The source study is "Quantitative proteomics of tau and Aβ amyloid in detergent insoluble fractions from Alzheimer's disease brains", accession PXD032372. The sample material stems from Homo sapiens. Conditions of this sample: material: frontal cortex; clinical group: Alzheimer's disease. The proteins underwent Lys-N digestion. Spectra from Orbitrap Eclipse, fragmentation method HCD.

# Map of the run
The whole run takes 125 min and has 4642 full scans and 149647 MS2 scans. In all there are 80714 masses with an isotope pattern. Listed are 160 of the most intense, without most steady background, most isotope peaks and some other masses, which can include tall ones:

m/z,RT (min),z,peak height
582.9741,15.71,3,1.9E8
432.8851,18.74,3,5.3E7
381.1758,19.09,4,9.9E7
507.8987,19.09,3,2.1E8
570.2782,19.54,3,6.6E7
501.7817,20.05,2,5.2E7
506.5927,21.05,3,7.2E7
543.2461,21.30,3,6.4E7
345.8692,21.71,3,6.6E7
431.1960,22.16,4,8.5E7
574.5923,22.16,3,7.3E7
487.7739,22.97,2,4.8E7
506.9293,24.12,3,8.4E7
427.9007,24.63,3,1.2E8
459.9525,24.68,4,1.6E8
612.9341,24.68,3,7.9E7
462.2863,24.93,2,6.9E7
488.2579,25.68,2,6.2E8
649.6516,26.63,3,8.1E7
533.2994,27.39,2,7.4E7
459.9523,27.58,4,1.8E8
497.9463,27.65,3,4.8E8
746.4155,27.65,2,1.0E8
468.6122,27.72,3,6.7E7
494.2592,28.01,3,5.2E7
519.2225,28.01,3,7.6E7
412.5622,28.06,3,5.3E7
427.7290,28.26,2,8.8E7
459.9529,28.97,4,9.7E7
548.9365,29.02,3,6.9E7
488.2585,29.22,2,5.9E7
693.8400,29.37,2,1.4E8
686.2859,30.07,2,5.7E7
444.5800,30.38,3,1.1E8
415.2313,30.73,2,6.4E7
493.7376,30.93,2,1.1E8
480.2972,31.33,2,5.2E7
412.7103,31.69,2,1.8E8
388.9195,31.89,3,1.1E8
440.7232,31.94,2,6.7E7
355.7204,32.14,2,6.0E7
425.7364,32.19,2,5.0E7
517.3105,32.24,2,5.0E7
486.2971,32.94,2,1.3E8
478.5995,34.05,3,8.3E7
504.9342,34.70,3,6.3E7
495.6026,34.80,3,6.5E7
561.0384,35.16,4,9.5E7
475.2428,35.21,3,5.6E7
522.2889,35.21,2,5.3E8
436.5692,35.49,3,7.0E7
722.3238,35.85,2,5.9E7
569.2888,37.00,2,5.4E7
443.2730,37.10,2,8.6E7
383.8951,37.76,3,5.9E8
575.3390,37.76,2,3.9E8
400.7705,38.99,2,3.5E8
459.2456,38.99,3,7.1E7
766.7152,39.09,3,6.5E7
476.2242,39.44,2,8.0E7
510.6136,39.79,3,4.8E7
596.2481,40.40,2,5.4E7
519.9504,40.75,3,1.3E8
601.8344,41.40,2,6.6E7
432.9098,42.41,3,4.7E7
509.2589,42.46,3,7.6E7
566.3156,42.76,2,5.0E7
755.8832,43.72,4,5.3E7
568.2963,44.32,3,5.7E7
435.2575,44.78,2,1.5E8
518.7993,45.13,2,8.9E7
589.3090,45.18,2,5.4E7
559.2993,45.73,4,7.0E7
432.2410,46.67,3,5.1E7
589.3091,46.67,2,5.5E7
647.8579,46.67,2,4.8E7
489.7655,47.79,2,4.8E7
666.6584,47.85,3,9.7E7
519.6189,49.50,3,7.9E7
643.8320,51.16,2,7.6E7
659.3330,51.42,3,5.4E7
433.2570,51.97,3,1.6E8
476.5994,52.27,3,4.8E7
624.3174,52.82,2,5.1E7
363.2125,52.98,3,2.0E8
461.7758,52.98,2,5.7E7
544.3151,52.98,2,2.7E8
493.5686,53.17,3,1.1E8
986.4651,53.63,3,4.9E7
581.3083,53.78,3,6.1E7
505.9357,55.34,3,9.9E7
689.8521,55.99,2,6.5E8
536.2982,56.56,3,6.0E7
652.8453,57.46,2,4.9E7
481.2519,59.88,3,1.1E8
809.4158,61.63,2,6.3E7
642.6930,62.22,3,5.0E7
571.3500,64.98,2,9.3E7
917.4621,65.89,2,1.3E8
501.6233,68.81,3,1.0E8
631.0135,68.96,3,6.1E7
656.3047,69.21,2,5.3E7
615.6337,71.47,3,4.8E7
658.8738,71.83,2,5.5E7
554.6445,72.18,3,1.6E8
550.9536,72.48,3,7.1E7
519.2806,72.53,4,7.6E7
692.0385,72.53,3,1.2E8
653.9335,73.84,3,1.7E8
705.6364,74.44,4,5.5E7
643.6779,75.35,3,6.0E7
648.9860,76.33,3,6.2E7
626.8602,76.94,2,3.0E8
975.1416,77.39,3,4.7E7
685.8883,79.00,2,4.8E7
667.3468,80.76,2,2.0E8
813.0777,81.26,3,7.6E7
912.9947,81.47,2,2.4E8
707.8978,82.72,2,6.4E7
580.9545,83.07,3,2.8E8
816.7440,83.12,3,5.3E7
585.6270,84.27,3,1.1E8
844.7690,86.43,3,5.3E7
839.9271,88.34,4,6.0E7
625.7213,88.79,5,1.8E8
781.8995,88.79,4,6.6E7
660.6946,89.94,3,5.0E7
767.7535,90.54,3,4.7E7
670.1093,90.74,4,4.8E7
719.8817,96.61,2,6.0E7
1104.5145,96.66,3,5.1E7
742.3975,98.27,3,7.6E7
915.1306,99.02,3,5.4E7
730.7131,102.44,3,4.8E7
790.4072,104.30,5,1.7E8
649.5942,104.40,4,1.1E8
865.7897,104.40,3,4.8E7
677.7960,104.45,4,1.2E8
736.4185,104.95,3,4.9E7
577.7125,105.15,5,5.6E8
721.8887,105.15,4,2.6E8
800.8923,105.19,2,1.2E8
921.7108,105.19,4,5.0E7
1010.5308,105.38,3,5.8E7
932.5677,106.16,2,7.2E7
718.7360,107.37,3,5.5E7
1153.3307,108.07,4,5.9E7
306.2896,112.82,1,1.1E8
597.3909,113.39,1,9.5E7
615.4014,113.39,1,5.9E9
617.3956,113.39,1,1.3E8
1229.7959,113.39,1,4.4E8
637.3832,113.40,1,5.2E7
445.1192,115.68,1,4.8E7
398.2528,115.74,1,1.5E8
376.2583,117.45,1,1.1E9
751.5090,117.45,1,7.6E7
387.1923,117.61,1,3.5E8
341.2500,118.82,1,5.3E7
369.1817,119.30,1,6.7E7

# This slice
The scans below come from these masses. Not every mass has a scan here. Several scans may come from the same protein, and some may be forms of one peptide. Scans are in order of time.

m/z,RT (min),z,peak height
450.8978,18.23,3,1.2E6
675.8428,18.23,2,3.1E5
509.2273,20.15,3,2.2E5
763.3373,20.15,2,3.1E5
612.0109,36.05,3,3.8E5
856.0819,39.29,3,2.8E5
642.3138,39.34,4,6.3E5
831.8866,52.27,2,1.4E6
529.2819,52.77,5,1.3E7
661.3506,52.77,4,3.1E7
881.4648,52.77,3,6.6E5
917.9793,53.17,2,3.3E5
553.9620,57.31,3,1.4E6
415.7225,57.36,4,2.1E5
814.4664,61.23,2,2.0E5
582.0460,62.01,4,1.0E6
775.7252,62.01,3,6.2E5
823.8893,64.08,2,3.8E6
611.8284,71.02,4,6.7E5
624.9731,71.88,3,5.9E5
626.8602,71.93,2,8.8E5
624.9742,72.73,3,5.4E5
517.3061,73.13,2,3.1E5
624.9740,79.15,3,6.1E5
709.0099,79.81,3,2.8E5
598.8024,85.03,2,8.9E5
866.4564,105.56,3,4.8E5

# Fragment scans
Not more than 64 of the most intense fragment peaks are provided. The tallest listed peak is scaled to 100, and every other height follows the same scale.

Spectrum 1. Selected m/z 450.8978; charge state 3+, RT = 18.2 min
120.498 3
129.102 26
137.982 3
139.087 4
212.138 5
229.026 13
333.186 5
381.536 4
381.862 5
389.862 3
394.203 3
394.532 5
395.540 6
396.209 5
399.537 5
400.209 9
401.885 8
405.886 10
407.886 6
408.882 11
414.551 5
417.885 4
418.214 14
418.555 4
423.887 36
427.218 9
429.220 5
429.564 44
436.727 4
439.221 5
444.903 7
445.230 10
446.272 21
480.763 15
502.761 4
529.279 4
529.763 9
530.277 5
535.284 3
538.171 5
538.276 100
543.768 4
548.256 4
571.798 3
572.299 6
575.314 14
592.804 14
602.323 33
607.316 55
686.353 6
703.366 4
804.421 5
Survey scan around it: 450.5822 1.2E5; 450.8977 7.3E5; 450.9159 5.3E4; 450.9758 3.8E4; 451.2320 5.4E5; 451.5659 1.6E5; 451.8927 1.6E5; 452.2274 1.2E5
Interpretation: M[+15.9949]KDRTQELRSA
Match probability: 0.99
Protein: Syntaxin-1B (STX1B, P61266)
Ions assigned: 538.276 is y9²⁺ | 429.564 is p-CH4SO³⁺ | 602.323 is y10²⁺ | 446.272 is y4 | 480.763 is y8²⁺ | 575.314 is y5 | 529.763 is y9-NH3²⁺ | 401.885 is y10³⁺ | 686.353 is y6-NH3 | 333.186 is y3 | 804.421 is y7 | 212.138 is b2-CH4SO | 703.366 is y6 | 394.203 is y7-NH3²⁺

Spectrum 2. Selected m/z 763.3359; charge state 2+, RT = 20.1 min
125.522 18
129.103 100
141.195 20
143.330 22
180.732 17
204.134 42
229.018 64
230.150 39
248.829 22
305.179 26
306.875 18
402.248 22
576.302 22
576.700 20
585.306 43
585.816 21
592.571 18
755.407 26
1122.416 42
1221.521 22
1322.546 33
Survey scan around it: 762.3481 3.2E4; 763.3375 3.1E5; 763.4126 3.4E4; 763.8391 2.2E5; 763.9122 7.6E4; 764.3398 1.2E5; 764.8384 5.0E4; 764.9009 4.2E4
Interpretation: KC[+57.0215]TESEEEEVTKG
Match probability: 0.90
Protein: Ubiquitin carboxyl-terminal hydrolase 14 (USP14, P54578)
Ions assigned: 204.134 is y2 | 1122.416 is b9 | 1322.546 is b11 | 305.179 is y3

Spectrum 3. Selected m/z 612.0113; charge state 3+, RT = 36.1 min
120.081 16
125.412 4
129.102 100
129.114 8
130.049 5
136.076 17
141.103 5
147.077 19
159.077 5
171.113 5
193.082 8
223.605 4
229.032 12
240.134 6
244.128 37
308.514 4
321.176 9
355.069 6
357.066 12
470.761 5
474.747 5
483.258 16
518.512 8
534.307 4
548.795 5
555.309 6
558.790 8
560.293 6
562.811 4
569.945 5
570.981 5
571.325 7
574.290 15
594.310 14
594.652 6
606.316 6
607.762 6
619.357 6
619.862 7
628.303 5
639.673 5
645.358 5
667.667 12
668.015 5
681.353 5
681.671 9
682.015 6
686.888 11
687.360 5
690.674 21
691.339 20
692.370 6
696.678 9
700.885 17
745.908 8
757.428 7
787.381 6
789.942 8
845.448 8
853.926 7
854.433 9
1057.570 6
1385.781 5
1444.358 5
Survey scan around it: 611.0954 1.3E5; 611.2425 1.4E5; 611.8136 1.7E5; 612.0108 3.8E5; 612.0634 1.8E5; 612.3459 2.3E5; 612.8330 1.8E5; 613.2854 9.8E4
Interpretation: KQSPTLQRNALYIKSS
Match probability: 0.90
Protein: Ubiquitin carboxyl-terminal hydrolase 14 (USP14, P54578)
Ions assigned: 136.076 is immonium Y | 700.885 is b12²⁺ | 120.081 is b2-H2O²⁺ | 321.176 is y3 | 193.082 is y2 | 129.114 is immonium R | 619.862 is b11²⁺ M+1 | 757.428 is b13²⁺ | 240.134 is b2-NH3 | 692.370 is b12-NH3²⁺ | 619.357 is b11²⁺ | 562.811 is b10²⁺

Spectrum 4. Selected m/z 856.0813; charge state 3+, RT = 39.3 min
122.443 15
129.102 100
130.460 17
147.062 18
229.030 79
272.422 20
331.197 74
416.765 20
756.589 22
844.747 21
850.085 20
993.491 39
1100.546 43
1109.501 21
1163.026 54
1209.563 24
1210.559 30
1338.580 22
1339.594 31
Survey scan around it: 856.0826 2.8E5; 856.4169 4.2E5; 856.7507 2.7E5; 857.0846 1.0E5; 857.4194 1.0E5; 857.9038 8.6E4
Interpretation: KLEAIEDDSVKETDSSSASAATPSK
Match probability: 0.90
Protein: Ubiquitin carboxyl-terminal hydrolase 14 (USP14, P54578)
Ions assigned: 129.102 is y1-H2O | 331.197 is y3 | 1163.026 is y23²⁺ | 1100.546 is b10 | 993.491 is y11 | 1339.594 is y14 M+1 | 1210.559 is b24²⁺ | 1209.563 is y13 | 1338.580 is y14 | 1109.501 is b22-H2O²⁺ | 850.085 is p-H2O³⁺

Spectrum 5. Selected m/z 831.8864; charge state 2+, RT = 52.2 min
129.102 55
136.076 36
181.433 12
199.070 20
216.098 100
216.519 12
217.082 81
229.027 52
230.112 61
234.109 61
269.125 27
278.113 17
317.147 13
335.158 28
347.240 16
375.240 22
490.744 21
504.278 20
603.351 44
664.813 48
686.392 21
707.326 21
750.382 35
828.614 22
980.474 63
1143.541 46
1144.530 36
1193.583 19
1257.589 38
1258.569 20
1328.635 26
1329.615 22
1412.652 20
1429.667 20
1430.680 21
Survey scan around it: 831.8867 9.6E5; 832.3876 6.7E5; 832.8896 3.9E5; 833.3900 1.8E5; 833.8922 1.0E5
Interpretation: KFVEVM[+15.9949]TEYNATQS
Match probability: 0.99
Protein: Syntaxin-1B (STX1B, P61266)
Ions assigned: 216.098 is y2-H2O | 217.082 is y2-NH3 | 980.474 is b8 | 234.109 is y2 | 230.112 is int(TQ) | 664.813 is b11²⁺ | 1143.541 is b9 | 603.351 is b5 | 1257.589 is b10 | 136.076 is immonium Y | 750.382 is b6 | 335.158 is y3 | 1328.635 is b11 | 375.240 is b3 | 490.744 is b8²⁺ | 1430.680 is b12 M+1 | 686.392 is b6-CH4SO | 1412.652 is b12-NH3 | 1429.667 is b12 | 504.278 is b4 | 1193.583 is b10-CH4SO | 278.113 is int(YN) | 347.240 is a3 | 317.147 is y3-H2O

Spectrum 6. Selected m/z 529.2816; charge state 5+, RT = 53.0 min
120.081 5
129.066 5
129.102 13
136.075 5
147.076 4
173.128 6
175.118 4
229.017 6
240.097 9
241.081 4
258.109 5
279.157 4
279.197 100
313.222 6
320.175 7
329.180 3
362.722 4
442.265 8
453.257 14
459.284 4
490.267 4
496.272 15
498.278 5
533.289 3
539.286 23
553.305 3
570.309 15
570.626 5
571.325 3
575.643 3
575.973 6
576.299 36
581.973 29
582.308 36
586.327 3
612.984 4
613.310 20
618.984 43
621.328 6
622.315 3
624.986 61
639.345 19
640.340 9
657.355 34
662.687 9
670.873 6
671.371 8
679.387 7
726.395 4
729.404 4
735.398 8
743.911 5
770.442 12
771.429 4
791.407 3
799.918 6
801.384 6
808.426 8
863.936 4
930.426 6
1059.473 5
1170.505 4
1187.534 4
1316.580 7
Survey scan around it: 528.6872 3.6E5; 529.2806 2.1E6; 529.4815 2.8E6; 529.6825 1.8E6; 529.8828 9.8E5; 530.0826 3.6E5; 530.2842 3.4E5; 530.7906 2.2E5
Interpretation: KAIEQSIEQEEGLNRSSADLRIR
Match probability: 0.99
Protein: Syntaxin-1B (STX1B, P61266)
Ions assigned: 279.197 is y4²⁺ | 624.986 is y16³⁺ | 582.308 is y15³⁺ M+1 | 657.355 is b6 | 581.973 is y15³⁺ | 539.286 is y14³⁺ | 639.345 is b6-H2O | 496.272 is y13³⁺ | 453.257 is y12³⁺ | 770.442 is b7 | 240.097 is int(EQ-H2O) | 662.687 is y17³⁺ | 808.426 is y14²⁺ | 671.371 is y12-NH3²⁺ M+1 | 442.265 is b4 | 735.398 is y13-NH3²⁺ | 320.175 is b6-H2O²⁺ | 679.387 is y12²⁺ | 670.873 is y12-NH3²⁺ | 799.918 is y14-NH3²⁺ | 313.222 is b3 | 743.911 is y13²⁺ | 258.109 is int(EQ) | 863.936 is y15-NH3²⁺ | 175.118 is y1 | 329.180 is b6²⁺

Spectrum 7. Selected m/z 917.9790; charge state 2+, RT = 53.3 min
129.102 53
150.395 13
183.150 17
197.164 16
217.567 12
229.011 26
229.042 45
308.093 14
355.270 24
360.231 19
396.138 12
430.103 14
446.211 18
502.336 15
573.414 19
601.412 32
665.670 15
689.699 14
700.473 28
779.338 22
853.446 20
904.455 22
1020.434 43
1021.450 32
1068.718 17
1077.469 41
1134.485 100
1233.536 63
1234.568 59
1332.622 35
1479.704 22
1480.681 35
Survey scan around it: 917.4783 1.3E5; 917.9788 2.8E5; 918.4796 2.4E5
Interpretation: no reliable match

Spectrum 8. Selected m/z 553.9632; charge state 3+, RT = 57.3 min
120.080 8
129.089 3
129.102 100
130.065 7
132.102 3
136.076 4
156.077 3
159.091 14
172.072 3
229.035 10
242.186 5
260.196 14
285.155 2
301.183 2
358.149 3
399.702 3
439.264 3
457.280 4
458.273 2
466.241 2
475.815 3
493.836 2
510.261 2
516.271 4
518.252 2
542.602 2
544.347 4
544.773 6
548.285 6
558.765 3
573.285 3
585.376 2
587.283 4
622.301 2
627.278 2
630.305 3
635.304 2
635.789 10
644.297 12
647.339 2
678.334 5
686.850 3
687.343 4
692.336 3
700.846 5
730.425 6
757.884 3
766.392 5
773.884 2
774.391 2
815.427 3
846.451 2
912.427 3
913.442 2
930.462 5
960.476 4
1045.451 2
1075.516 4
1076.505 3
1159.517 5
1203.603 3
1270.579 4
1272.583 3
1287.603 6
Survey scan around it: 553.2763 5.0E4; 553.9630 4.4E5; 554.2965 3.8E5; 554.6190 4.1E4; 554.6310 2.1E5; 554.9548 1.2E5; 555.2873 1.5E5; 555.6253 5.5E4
Interpretation: KGGTLKDDDWGNIKI
Match probability: 0.99
Protein: Ubiquitin carboxyl-terminal hydrolase 14 (USP14, P54578)
Ions assigned: 260.196 is y2 | 159.091 is immonium W | 644.297 is b12²⁺ | 635.789 is b12-NH3²⁺ | 548.285 is p-NH3³⁺ | 1287.603 is b12 | 730.425 is y6 | 242.186 is y2-H2O | 766.392 is y14²⁺ | 700.846 is b13²⁺ | 930.462 is b9 | 544.347 is y5 | 587.283 is b11²⁺ | 1075.516 is y9 | 960.476 is y8 | 457.280 is b5 | 1270.579 is b12-NH3 | 558.765 is b10²⁺ | 439.264 is b5-H2O | 132.102 is y1 | 1203.603 is y10 | 358.149 is int(WGN) | 757.884 is y14-NH3²⁺ | 399.702 is b8-NH3²⁺ | 815.427 is b8 | 692.336 is b13-NH3²⁺ | 912.427 is b9-H2O | 585.376 is b6 | 635.304 is b12-H2O²⁺ | 913.442 is b9-NH3 | 285.155 is int(GNI)

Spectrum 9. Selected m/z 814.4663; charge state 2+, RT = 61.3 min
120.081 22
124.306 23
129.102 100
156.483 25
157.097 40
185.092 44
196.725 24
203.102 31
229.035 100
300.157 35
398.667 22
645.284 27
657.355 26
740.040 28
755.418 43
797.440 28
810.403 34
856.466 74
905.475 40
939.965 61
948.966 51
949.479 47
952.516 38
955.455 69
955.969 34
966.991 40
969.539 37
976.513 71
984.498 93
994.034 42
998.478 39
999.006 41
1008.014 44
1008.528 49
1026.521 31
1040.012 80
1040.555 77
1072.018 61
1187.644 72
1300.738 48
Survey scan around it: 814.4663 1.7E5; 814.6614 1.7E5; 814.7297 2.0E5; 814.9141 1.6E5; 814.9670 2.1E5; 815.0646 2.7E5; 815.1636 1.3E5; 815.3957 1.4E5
Interpretation: KAQLFALTGVQPARQ
Match probability: 0.90
Protein: Ubiquitin carboxyl-terminal hydrolase 14 (USP14, P54578)
Ions assigned: 856.466 is y8 | 1187.644 is y11 | 1300.738 is y12 | 755.418 is y7 | 952.516 is y9-NH3 | 969.539 is y9 | 120.081 is immonium F

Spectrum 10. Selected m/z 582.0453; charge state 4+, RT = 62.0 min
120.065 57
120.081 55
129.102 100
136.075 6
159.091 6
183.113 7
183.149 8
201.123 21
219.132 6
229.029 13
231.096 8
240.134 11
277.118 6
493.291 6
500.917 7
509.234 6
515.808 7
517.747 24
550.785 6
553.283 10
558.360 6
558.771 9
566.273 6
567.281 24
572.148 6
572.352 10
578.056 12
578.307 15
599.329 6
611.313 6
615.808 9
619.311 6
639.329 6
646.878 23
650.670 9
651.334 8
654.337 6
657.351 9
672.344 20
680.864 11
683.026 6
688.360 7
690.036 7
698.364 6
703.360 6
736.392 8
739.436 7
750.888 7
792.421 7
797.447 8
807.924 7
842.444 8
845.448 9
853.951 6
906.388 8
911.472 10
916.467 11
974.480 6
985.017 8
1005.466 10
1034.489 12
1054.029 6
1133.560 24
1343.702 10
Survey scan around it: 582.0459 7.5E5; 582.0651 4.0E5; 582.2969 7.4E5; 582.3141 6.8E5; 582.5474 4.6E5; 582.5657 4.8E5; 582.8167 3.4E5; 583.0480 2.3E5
Interpretation: KAAFERESDVPLKTEEFEVT
Match probability: 0.90
Protein: Myeloid-derived growth factor (MYDGF, Q969H8)
Ions assigned: 120.065 is y1 | 120.081 is immonium F | 567.281 is b10²⁺ | 1133.560 is b10 | 517.747 is b9²⁺ | 201.123 is y2-H2O | 672.344 is b12²⁺ | 1034.489 is b9 | 1343.702 is b12 | 615.808 is b11²⁺ | 558.771 is b10-NH3²⁺ | 736.392 is b13²⁺ | 842.444 is b15-H2O²⁺ | 183.113 is b2-NH3 | 509.234 is b9-NH3²⁺ | 219.132 is y2 | 1054.029 is b18²⁺

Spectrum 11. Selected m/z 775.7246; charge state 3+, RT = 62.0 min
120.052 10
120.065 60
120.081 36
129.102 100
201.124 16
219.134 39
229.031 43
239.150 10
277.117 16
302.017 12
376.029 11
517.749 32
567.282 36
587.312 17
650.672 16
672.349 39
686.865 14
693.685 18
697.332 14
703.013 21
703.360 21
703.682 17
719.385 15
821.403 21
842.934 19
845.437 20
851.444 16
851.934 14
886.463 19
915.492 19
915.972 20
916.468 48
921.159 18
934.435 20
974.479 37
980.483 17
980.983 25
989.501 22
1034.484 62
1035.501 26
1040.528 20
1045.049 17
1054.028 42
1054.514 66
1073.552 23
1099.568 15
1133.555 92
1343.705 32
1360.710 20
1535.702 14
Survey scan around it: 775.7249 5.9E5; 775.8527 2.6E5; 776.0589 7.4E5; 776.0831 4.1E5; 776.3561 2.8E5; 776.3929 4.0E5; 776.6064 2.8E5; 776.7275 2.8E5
The same neutral mass as scan 10, in a different charge state and at about the same time. Recurring here: that scan's b9²⁺, b10, b10²⁺, b12, b12²⁺, b18²⁺, y1 and y2.
Interpretation: KAAFERESDVPLKTEEFEVT
Match probability: 0.90
Protein: Myeloid-derived growth factor (MYDGF, Q969H8)
Ions assigned: 1133.555 is b10 | 1054.514 is y18-H2O²⁺ | 1034.484 is b9 | 120.065 is y1 | 1054.028 is b18²⁺ | 672.349 is b12²⁺ | 219.134 is y2 | 120.081 is immonium F | 567.282 is b10²⁺ | 1343.705 is b12 | 517.749 is b9²⁺ | 980.983 is b17-NH3²⁺ | 989.501 is b17²⁺ | 915.972 is b16²⁺ | 842.934 is b15-NH3²⁺ | 980.483 is b17-H2O²⁺ | 851.444 is b15²⁺ | 201.124 is y2-H2O | 277.117 is int(FE)

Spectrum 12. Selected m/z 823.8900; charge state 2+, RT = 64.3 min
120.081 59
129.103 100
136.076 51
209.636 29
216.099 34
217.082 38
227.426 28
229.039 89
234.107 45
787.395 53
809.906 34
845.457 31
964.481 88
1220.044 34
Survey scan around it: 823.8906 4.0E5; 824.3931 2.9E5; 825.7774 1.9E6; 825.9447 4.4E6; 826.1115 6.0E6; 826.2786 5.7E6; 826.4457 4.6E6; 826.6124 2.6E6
Interpretation: KFVEVMTEYNATQS
Match probability: 0.60
Lower-ranked matches: another sequence or form (0.40)
Protein: Syntaxin-1B (STX1B, P61266), if the peptide is right
Ions assigned: 964.481 is b8 | 120.081 is immonium F | 136.076 is immonium Y | 234.107 is y2 | 217.082 is y2-NH3 | 216.099 is y2-H2O

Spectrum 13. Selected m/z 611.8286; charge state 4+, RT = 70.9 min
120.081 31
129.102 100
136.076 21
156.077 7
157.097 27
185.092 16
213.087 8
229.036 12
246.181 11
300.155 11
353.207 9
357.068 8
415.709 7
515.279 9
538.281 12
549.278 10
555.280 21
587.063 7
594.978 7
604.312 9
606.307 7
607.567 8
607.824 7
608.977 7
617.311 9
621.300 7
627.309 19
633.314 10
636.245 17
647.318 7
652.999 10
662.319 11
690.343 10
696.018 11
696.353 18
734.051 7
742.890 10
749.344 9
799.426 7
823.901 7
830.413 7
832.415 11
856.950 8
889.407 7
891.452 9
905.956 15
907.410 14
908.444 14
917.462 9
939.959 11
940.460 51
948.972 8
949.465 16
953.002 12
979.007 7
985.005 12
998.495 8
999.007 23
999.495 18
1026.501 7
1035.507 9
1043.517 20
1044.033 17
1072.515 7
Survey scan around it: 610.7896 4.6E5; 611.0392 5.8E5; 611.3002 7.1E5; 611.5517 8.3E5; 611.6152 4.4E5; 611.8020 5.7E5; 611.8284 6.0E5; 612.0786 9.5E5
Interpretation: unidentified

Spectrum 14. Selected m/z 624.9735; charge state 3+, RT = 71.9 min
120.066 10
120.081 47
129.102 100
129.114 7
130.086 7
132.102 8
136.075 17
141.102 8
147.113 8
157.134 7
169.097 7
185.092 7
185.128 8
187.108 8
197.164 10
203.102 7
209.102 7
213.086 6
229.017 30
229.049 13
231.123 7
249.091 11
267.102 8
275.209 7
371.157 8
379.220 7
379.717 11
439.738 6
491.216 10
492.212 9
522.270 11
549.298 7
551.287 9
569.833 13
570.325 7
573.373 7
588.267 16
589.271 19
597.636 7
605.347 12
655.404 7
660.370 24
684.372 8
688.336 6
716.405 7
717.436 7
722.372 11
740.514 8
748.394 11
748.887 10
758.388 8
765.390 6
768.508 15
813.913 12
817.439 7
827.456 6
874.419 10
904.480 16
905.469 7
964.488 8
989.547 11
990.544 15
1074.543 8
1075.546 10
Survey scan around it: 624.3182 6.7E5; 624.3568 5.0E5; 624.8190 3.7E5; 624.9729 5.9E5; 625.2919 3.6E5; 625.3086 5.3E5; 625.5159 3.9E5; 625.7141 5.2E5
Interpretation: KLAIFTDDIKMDSQM[+15.9949]T
Match probability: 0.85
Lower-ranked matches: another sequence or form (0.15)
Protein: Syntaxin-1B (STX1B, P61266)
Ions assigned: 120.081 is immonium F | 904.480 is b8 | 249.091 is y2-H2O | 120.066 is y1 | 267.102 is y2 | 203.102 is y2-CH4SO | 573.373 is b5

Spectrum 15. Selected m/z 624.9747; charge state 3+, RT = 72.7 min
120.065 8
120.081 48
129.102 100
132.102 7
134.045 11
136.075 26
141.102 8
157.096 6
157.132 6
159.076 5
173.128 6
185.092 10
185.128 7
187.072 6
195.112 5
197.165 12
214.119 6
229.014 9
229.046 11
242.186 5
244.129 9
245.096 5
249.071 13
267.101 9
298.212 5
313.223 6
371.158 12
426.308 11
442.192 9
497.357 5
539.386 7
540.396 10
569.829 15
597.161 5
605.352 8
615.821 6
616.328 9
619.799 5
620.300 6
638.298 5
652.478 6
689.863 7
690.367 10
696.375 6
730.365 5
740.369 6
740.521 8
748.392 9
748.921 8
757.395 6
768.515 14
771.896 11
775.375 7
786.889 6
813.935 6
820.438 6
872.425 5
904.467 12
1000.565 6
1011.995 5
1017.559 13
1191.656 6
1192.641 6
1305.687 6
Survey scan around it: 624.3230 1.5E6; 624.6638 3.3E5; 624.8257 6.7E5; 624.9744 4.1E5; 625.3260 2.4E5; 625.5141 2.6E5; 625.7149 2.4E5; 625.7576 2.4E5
Same precursor as scan 14. The peaks in common include scan 14's b8, y1 and y2.
Interpretation: KLAIFTDDIKMDSQM[+15.9949]T
Match probability: 0.90
Lower-ranked matches: KLAIFTDDIKM[+15.9949]DSQMT (0.05)
These differ only in where the modification sits.
Protein: Syntaxin-1B (STX1B, P61266)
Ions assigned for the first candidate: 120.081 is immonium F | 1017.559 is b9 | 904.467 is b8 | 426.308 is b4 | 267.101 is y2 | 120.065 is y1 | 313.223 is b3 | 696.375 is b12²⁺ | 242.186 is b2

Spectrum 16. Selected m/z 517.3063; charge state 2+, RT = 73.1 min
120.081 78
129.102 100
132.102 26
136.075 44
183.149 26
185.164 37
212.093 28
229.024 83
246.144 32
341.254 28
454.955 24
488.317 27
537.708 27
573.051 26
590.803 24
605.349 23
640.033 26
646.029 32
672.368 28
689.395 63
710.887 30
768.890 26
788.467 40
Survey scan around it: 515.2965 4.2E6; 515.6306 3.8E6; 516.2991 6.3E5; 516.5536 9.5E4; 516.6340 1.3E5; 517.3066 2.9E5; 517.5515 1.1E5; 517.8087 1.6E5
Interpretation: KLVFSNVNL
Match probability: 0.98
Protein: DNA damage-binding protein 1 (DDB1, Q16531)
Ions assigned: 120.081 is immonium F | 689.395 is b6 | 788.467 is b7 | 246.144 is y2 | 672.368 is b6-NH3 | 341.254 is b3 | 488.317 is b4 | 132.102 is y1

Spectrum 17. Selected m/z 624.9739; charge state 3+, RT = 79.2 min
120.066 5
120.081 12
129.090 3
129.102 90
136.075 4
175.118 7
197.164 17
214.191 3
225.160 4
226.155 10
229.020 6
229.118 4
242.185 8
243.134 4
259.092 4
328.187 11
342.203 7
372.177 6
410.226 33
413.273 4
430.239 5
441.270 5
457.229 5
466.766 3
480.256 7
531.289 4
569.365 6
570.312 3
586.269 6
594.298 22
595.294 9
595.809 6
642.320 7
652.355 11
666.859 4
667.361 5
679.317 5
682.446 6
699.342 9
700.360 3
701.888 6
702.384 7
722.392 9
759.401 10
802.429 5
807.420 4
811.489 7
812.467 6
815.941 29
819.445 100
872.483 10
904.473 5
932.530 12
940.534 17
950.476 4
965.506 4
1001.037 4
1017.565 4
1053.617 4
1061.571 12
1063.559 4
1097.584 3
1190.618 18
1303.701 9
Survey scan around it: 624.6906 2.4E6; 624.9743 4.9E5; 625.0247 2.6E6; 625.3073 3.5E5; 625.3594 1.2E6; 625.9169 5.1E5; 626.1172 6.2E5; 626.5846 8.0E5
The same precursor as scan 15, but 6 min later. A modification may sit on another residue here, which would move the fragments between the two sites. Recurring here: scan 15's b2, b8, b9 and y1.
Interpretation: KLAIFTDDIKM[+15.9949]DSQMT
Match probability: 0.60
Lower-ranked matches: KLAIFTDDIKMDSQM[+15.9949]T (0.25)
These differ only in where the modification sits.
Protein: Syntaxin-1B (STX1B, P61266)
Ions assigned for the first candidate: 120.081 is immonium F | 242.185 is b2 | 904.473 is b8 | 120.066 is y1 | 225.160 is b2-NH3 | 1017.565 is b9 | 214.191 is a2
Probably co-isolated: KILDVLEEIPKNAAYR/3 at m/z 624.69, with 175.118 is y1 | 480.256 is y4 | 569.365 is b5 | 594.298 is y5 | 682.446 is b6 | 722.392 is y6 | 811.489 is b7 | 819.445 is y7 | 932.530 is y8 | 940.534 is b8 | 1053.617 is b9 | 1061.571 is y9 | 1190.618 is y10 | 1303.701 is y11

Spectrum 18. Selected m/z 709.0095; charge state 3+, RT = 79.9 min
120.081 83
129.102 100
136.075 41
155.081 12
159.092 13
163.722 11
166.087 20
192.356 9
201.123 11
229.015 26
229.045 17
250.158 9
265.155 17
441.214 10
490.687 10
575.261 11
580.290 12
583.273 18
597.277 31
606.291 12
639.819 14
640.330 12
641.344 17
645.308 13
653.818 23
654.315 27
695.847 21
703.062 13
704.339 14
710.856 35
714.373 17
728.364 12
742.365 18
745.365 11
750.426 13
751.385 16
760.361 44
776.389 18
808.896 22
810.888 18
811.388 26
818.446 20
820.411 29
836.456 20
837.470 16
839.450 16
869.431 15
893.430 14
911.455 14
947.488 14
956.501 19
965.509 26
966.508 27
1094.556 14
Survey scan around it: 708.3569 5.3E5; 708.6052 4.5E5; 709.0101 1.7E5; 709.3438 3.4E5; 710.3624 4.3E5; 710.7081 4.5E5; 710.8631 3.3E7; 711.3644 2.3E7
Interpretation: KEKFEGVELNTDEPPM[+15.9949]VF
Match probability: 0.90
Protein: Ubiquitin carboxyl-terminal hydrolase 14 (USP14, P54578)
Ions assigned: 120.081 is immonium F | 760.361 is b13²⁺ | 808.896 is b14²⁺ | 695.847 is b12²⁺ | 166.087 is y1 | 818.446 is b7 | 265.155 is y2 | 947.488 is b8 | 606.291 is y5 | 441.214 is int(PPM[+15.9949]V)

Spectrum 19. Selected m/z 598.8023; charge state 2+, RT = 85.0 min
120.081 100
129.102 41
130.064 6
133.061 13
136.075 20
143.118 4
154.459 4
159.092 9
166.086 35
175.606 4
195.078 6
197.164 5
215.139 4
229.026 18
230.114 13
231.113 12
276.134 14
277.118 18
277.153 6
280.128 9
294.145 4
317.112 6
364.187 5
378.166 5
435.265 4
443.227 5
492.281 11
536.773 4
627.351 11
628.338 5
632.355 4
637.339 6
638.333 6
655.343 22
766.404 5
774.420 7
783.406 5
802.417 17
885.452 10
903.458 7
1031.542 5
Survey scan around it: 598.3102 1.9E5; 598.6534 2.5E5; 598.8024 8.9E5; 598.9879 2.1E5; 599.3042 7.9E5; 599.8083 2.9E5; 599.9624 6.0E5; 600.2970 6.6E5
Interpretation: KSYLYFTQF
Match probability: 0.99
Protein: Myeloid-derived growth factor (MYDGF, Q969H8)
Ions assigned: 120.081 is immonium F | 166.086 is y1 | 655.343 is b5 | 136.075 is immonium Y | 277.118 is y2-NH3 | 802.417 is b6 | 276.134 is y2-H2O | 230.114 is int(TQ) | 492.281 is b4 | 627.351 is a5 | 885.452 is b7-H2O | 903.458 is b7 | 774.420 is a6 | 277.153 is int(YL) | 637.339 is b5-H2O | 378.166 is y3-NH3 | 443.227 is b7-H2O²⁺ | 364.187 is int(SYL) | 294.145 is y2

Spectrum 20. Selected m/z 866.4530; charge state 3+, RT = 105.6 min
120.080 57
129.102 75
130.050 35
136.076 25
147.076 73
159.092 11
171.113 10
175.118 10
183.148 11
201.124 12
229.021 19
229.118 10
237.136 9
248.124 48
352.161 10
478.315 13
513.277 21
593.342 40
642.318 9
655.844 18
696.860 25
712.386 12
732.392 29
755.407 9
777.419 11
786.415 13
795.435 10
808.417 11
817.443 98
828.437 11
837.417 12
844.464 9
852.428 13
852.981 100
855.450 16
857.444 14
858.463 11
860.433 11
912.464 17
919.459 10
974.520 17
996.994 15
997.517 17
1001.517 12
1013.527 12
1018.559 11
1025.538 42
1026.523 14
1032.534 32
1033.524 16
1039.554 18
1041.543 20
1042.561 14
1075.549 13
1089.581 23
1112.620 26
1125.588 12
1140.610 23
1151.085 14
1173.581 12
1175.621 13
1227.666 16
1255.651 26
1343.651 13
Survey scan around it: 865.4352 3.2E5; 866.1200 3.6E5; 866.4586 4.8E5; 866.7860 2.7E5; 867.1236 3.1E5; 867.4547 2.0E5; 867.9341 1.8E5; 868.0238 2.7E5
Interpretation: not identified

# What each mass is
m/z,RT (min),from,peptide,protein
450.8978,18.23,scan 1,M[+15.9949]KDRTQELRSA,STX1B
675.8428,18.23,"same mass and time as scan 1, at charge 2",M[+15.9949]KDRTQELRSA,STX1B
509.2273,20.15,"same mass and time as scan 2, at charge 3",KC[+57.0215]TESEEEEVTKG,USP14
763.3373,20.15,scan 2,KC[+57.0215]TESEEEEVTKG,USP14
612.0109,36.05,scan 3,KQSPTLQRNALYIKSS,USP14
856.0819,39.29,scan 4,KLEAIEDDSVKETDSSSASAATPSK,USP14
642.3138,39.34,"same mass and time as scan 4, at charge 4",KLEAIEDDSVKETDSSSASAATPSK,USP14
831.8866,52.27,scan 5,KFVEVM[+15.9949]TEYNATQS,STX1B
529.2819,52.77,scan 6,KAIEQSIEQEEGLNRSSADLRIR,STX1B
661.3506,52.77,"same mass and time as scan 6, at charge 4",KAIEQSIEQEEGLNRSSADLRIR,STX1B
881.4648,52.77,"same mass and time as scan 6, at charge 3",KAIEQSIEQEEGLNRSSADLRIR,STX1B
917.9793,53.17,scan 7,unknown,-
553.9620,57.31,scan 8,KGGTLKDDDWGNIKI,USP14
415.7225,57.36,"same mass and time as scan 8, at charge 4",KGGTLKDDDWGNIKI,USP14
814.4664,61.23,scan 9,KAQLFALTGVQPARQ,USP14
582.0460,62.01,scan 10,KAAFERESDVPLKTEEFEVT,MYDGF
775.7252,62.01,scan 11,KAAFERESDVPLKTEEFEVT,MYDGF
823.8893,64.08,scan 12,KFVEVMTEYNATQS (uncertain),"STX1B, if the peptide is right"
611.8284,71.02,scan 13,unknown,-
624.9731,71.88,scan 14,KLAIFTDDIKMDSQM[+15.9949]T,STX1B
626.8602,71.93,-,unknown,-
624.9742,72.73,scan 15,KLAIFTDDIKMDSQM[+15.9949]T (site uncertain),STX1B
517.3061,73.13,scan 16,KLVFSNVNL,DDB1
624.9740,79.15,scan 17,KLAIFTDDIKM[+15.9949]DSQMT (site uncertain),STX1B
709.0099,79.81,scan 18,KEKFEGVELNTDEPPM[+15.9949]VF,USP14
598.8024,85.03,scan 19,KSYLYFTQF,MYDGF
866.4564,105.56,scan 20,unknown,-

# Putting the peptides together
- Scans 1, 5, 6, 14, 15 and 17: 4 peptides of Syntaxin-1B (STX1B, P61266). These scans cover residues 1-11, 93-115, 125-138 and 172-187 of its 288 residues. Scan 12 may belong here too.
- Scans 2, 3, 4, 8, 9 and 18: 6 peptides of Ubiquitin carboxyl-terminal hydrolase 14 (USP14, P54578). These scans cover residues 12-44, 49-63, 214-238, 256-268 and 300-315 of its 494 residues.
- Scans 10, 11 and 19: 2 peptides of Myeloid-derived growth factor (MYDGF, Q969H8). These scans cover residues 100-108 and 125-144 of its 173 residues.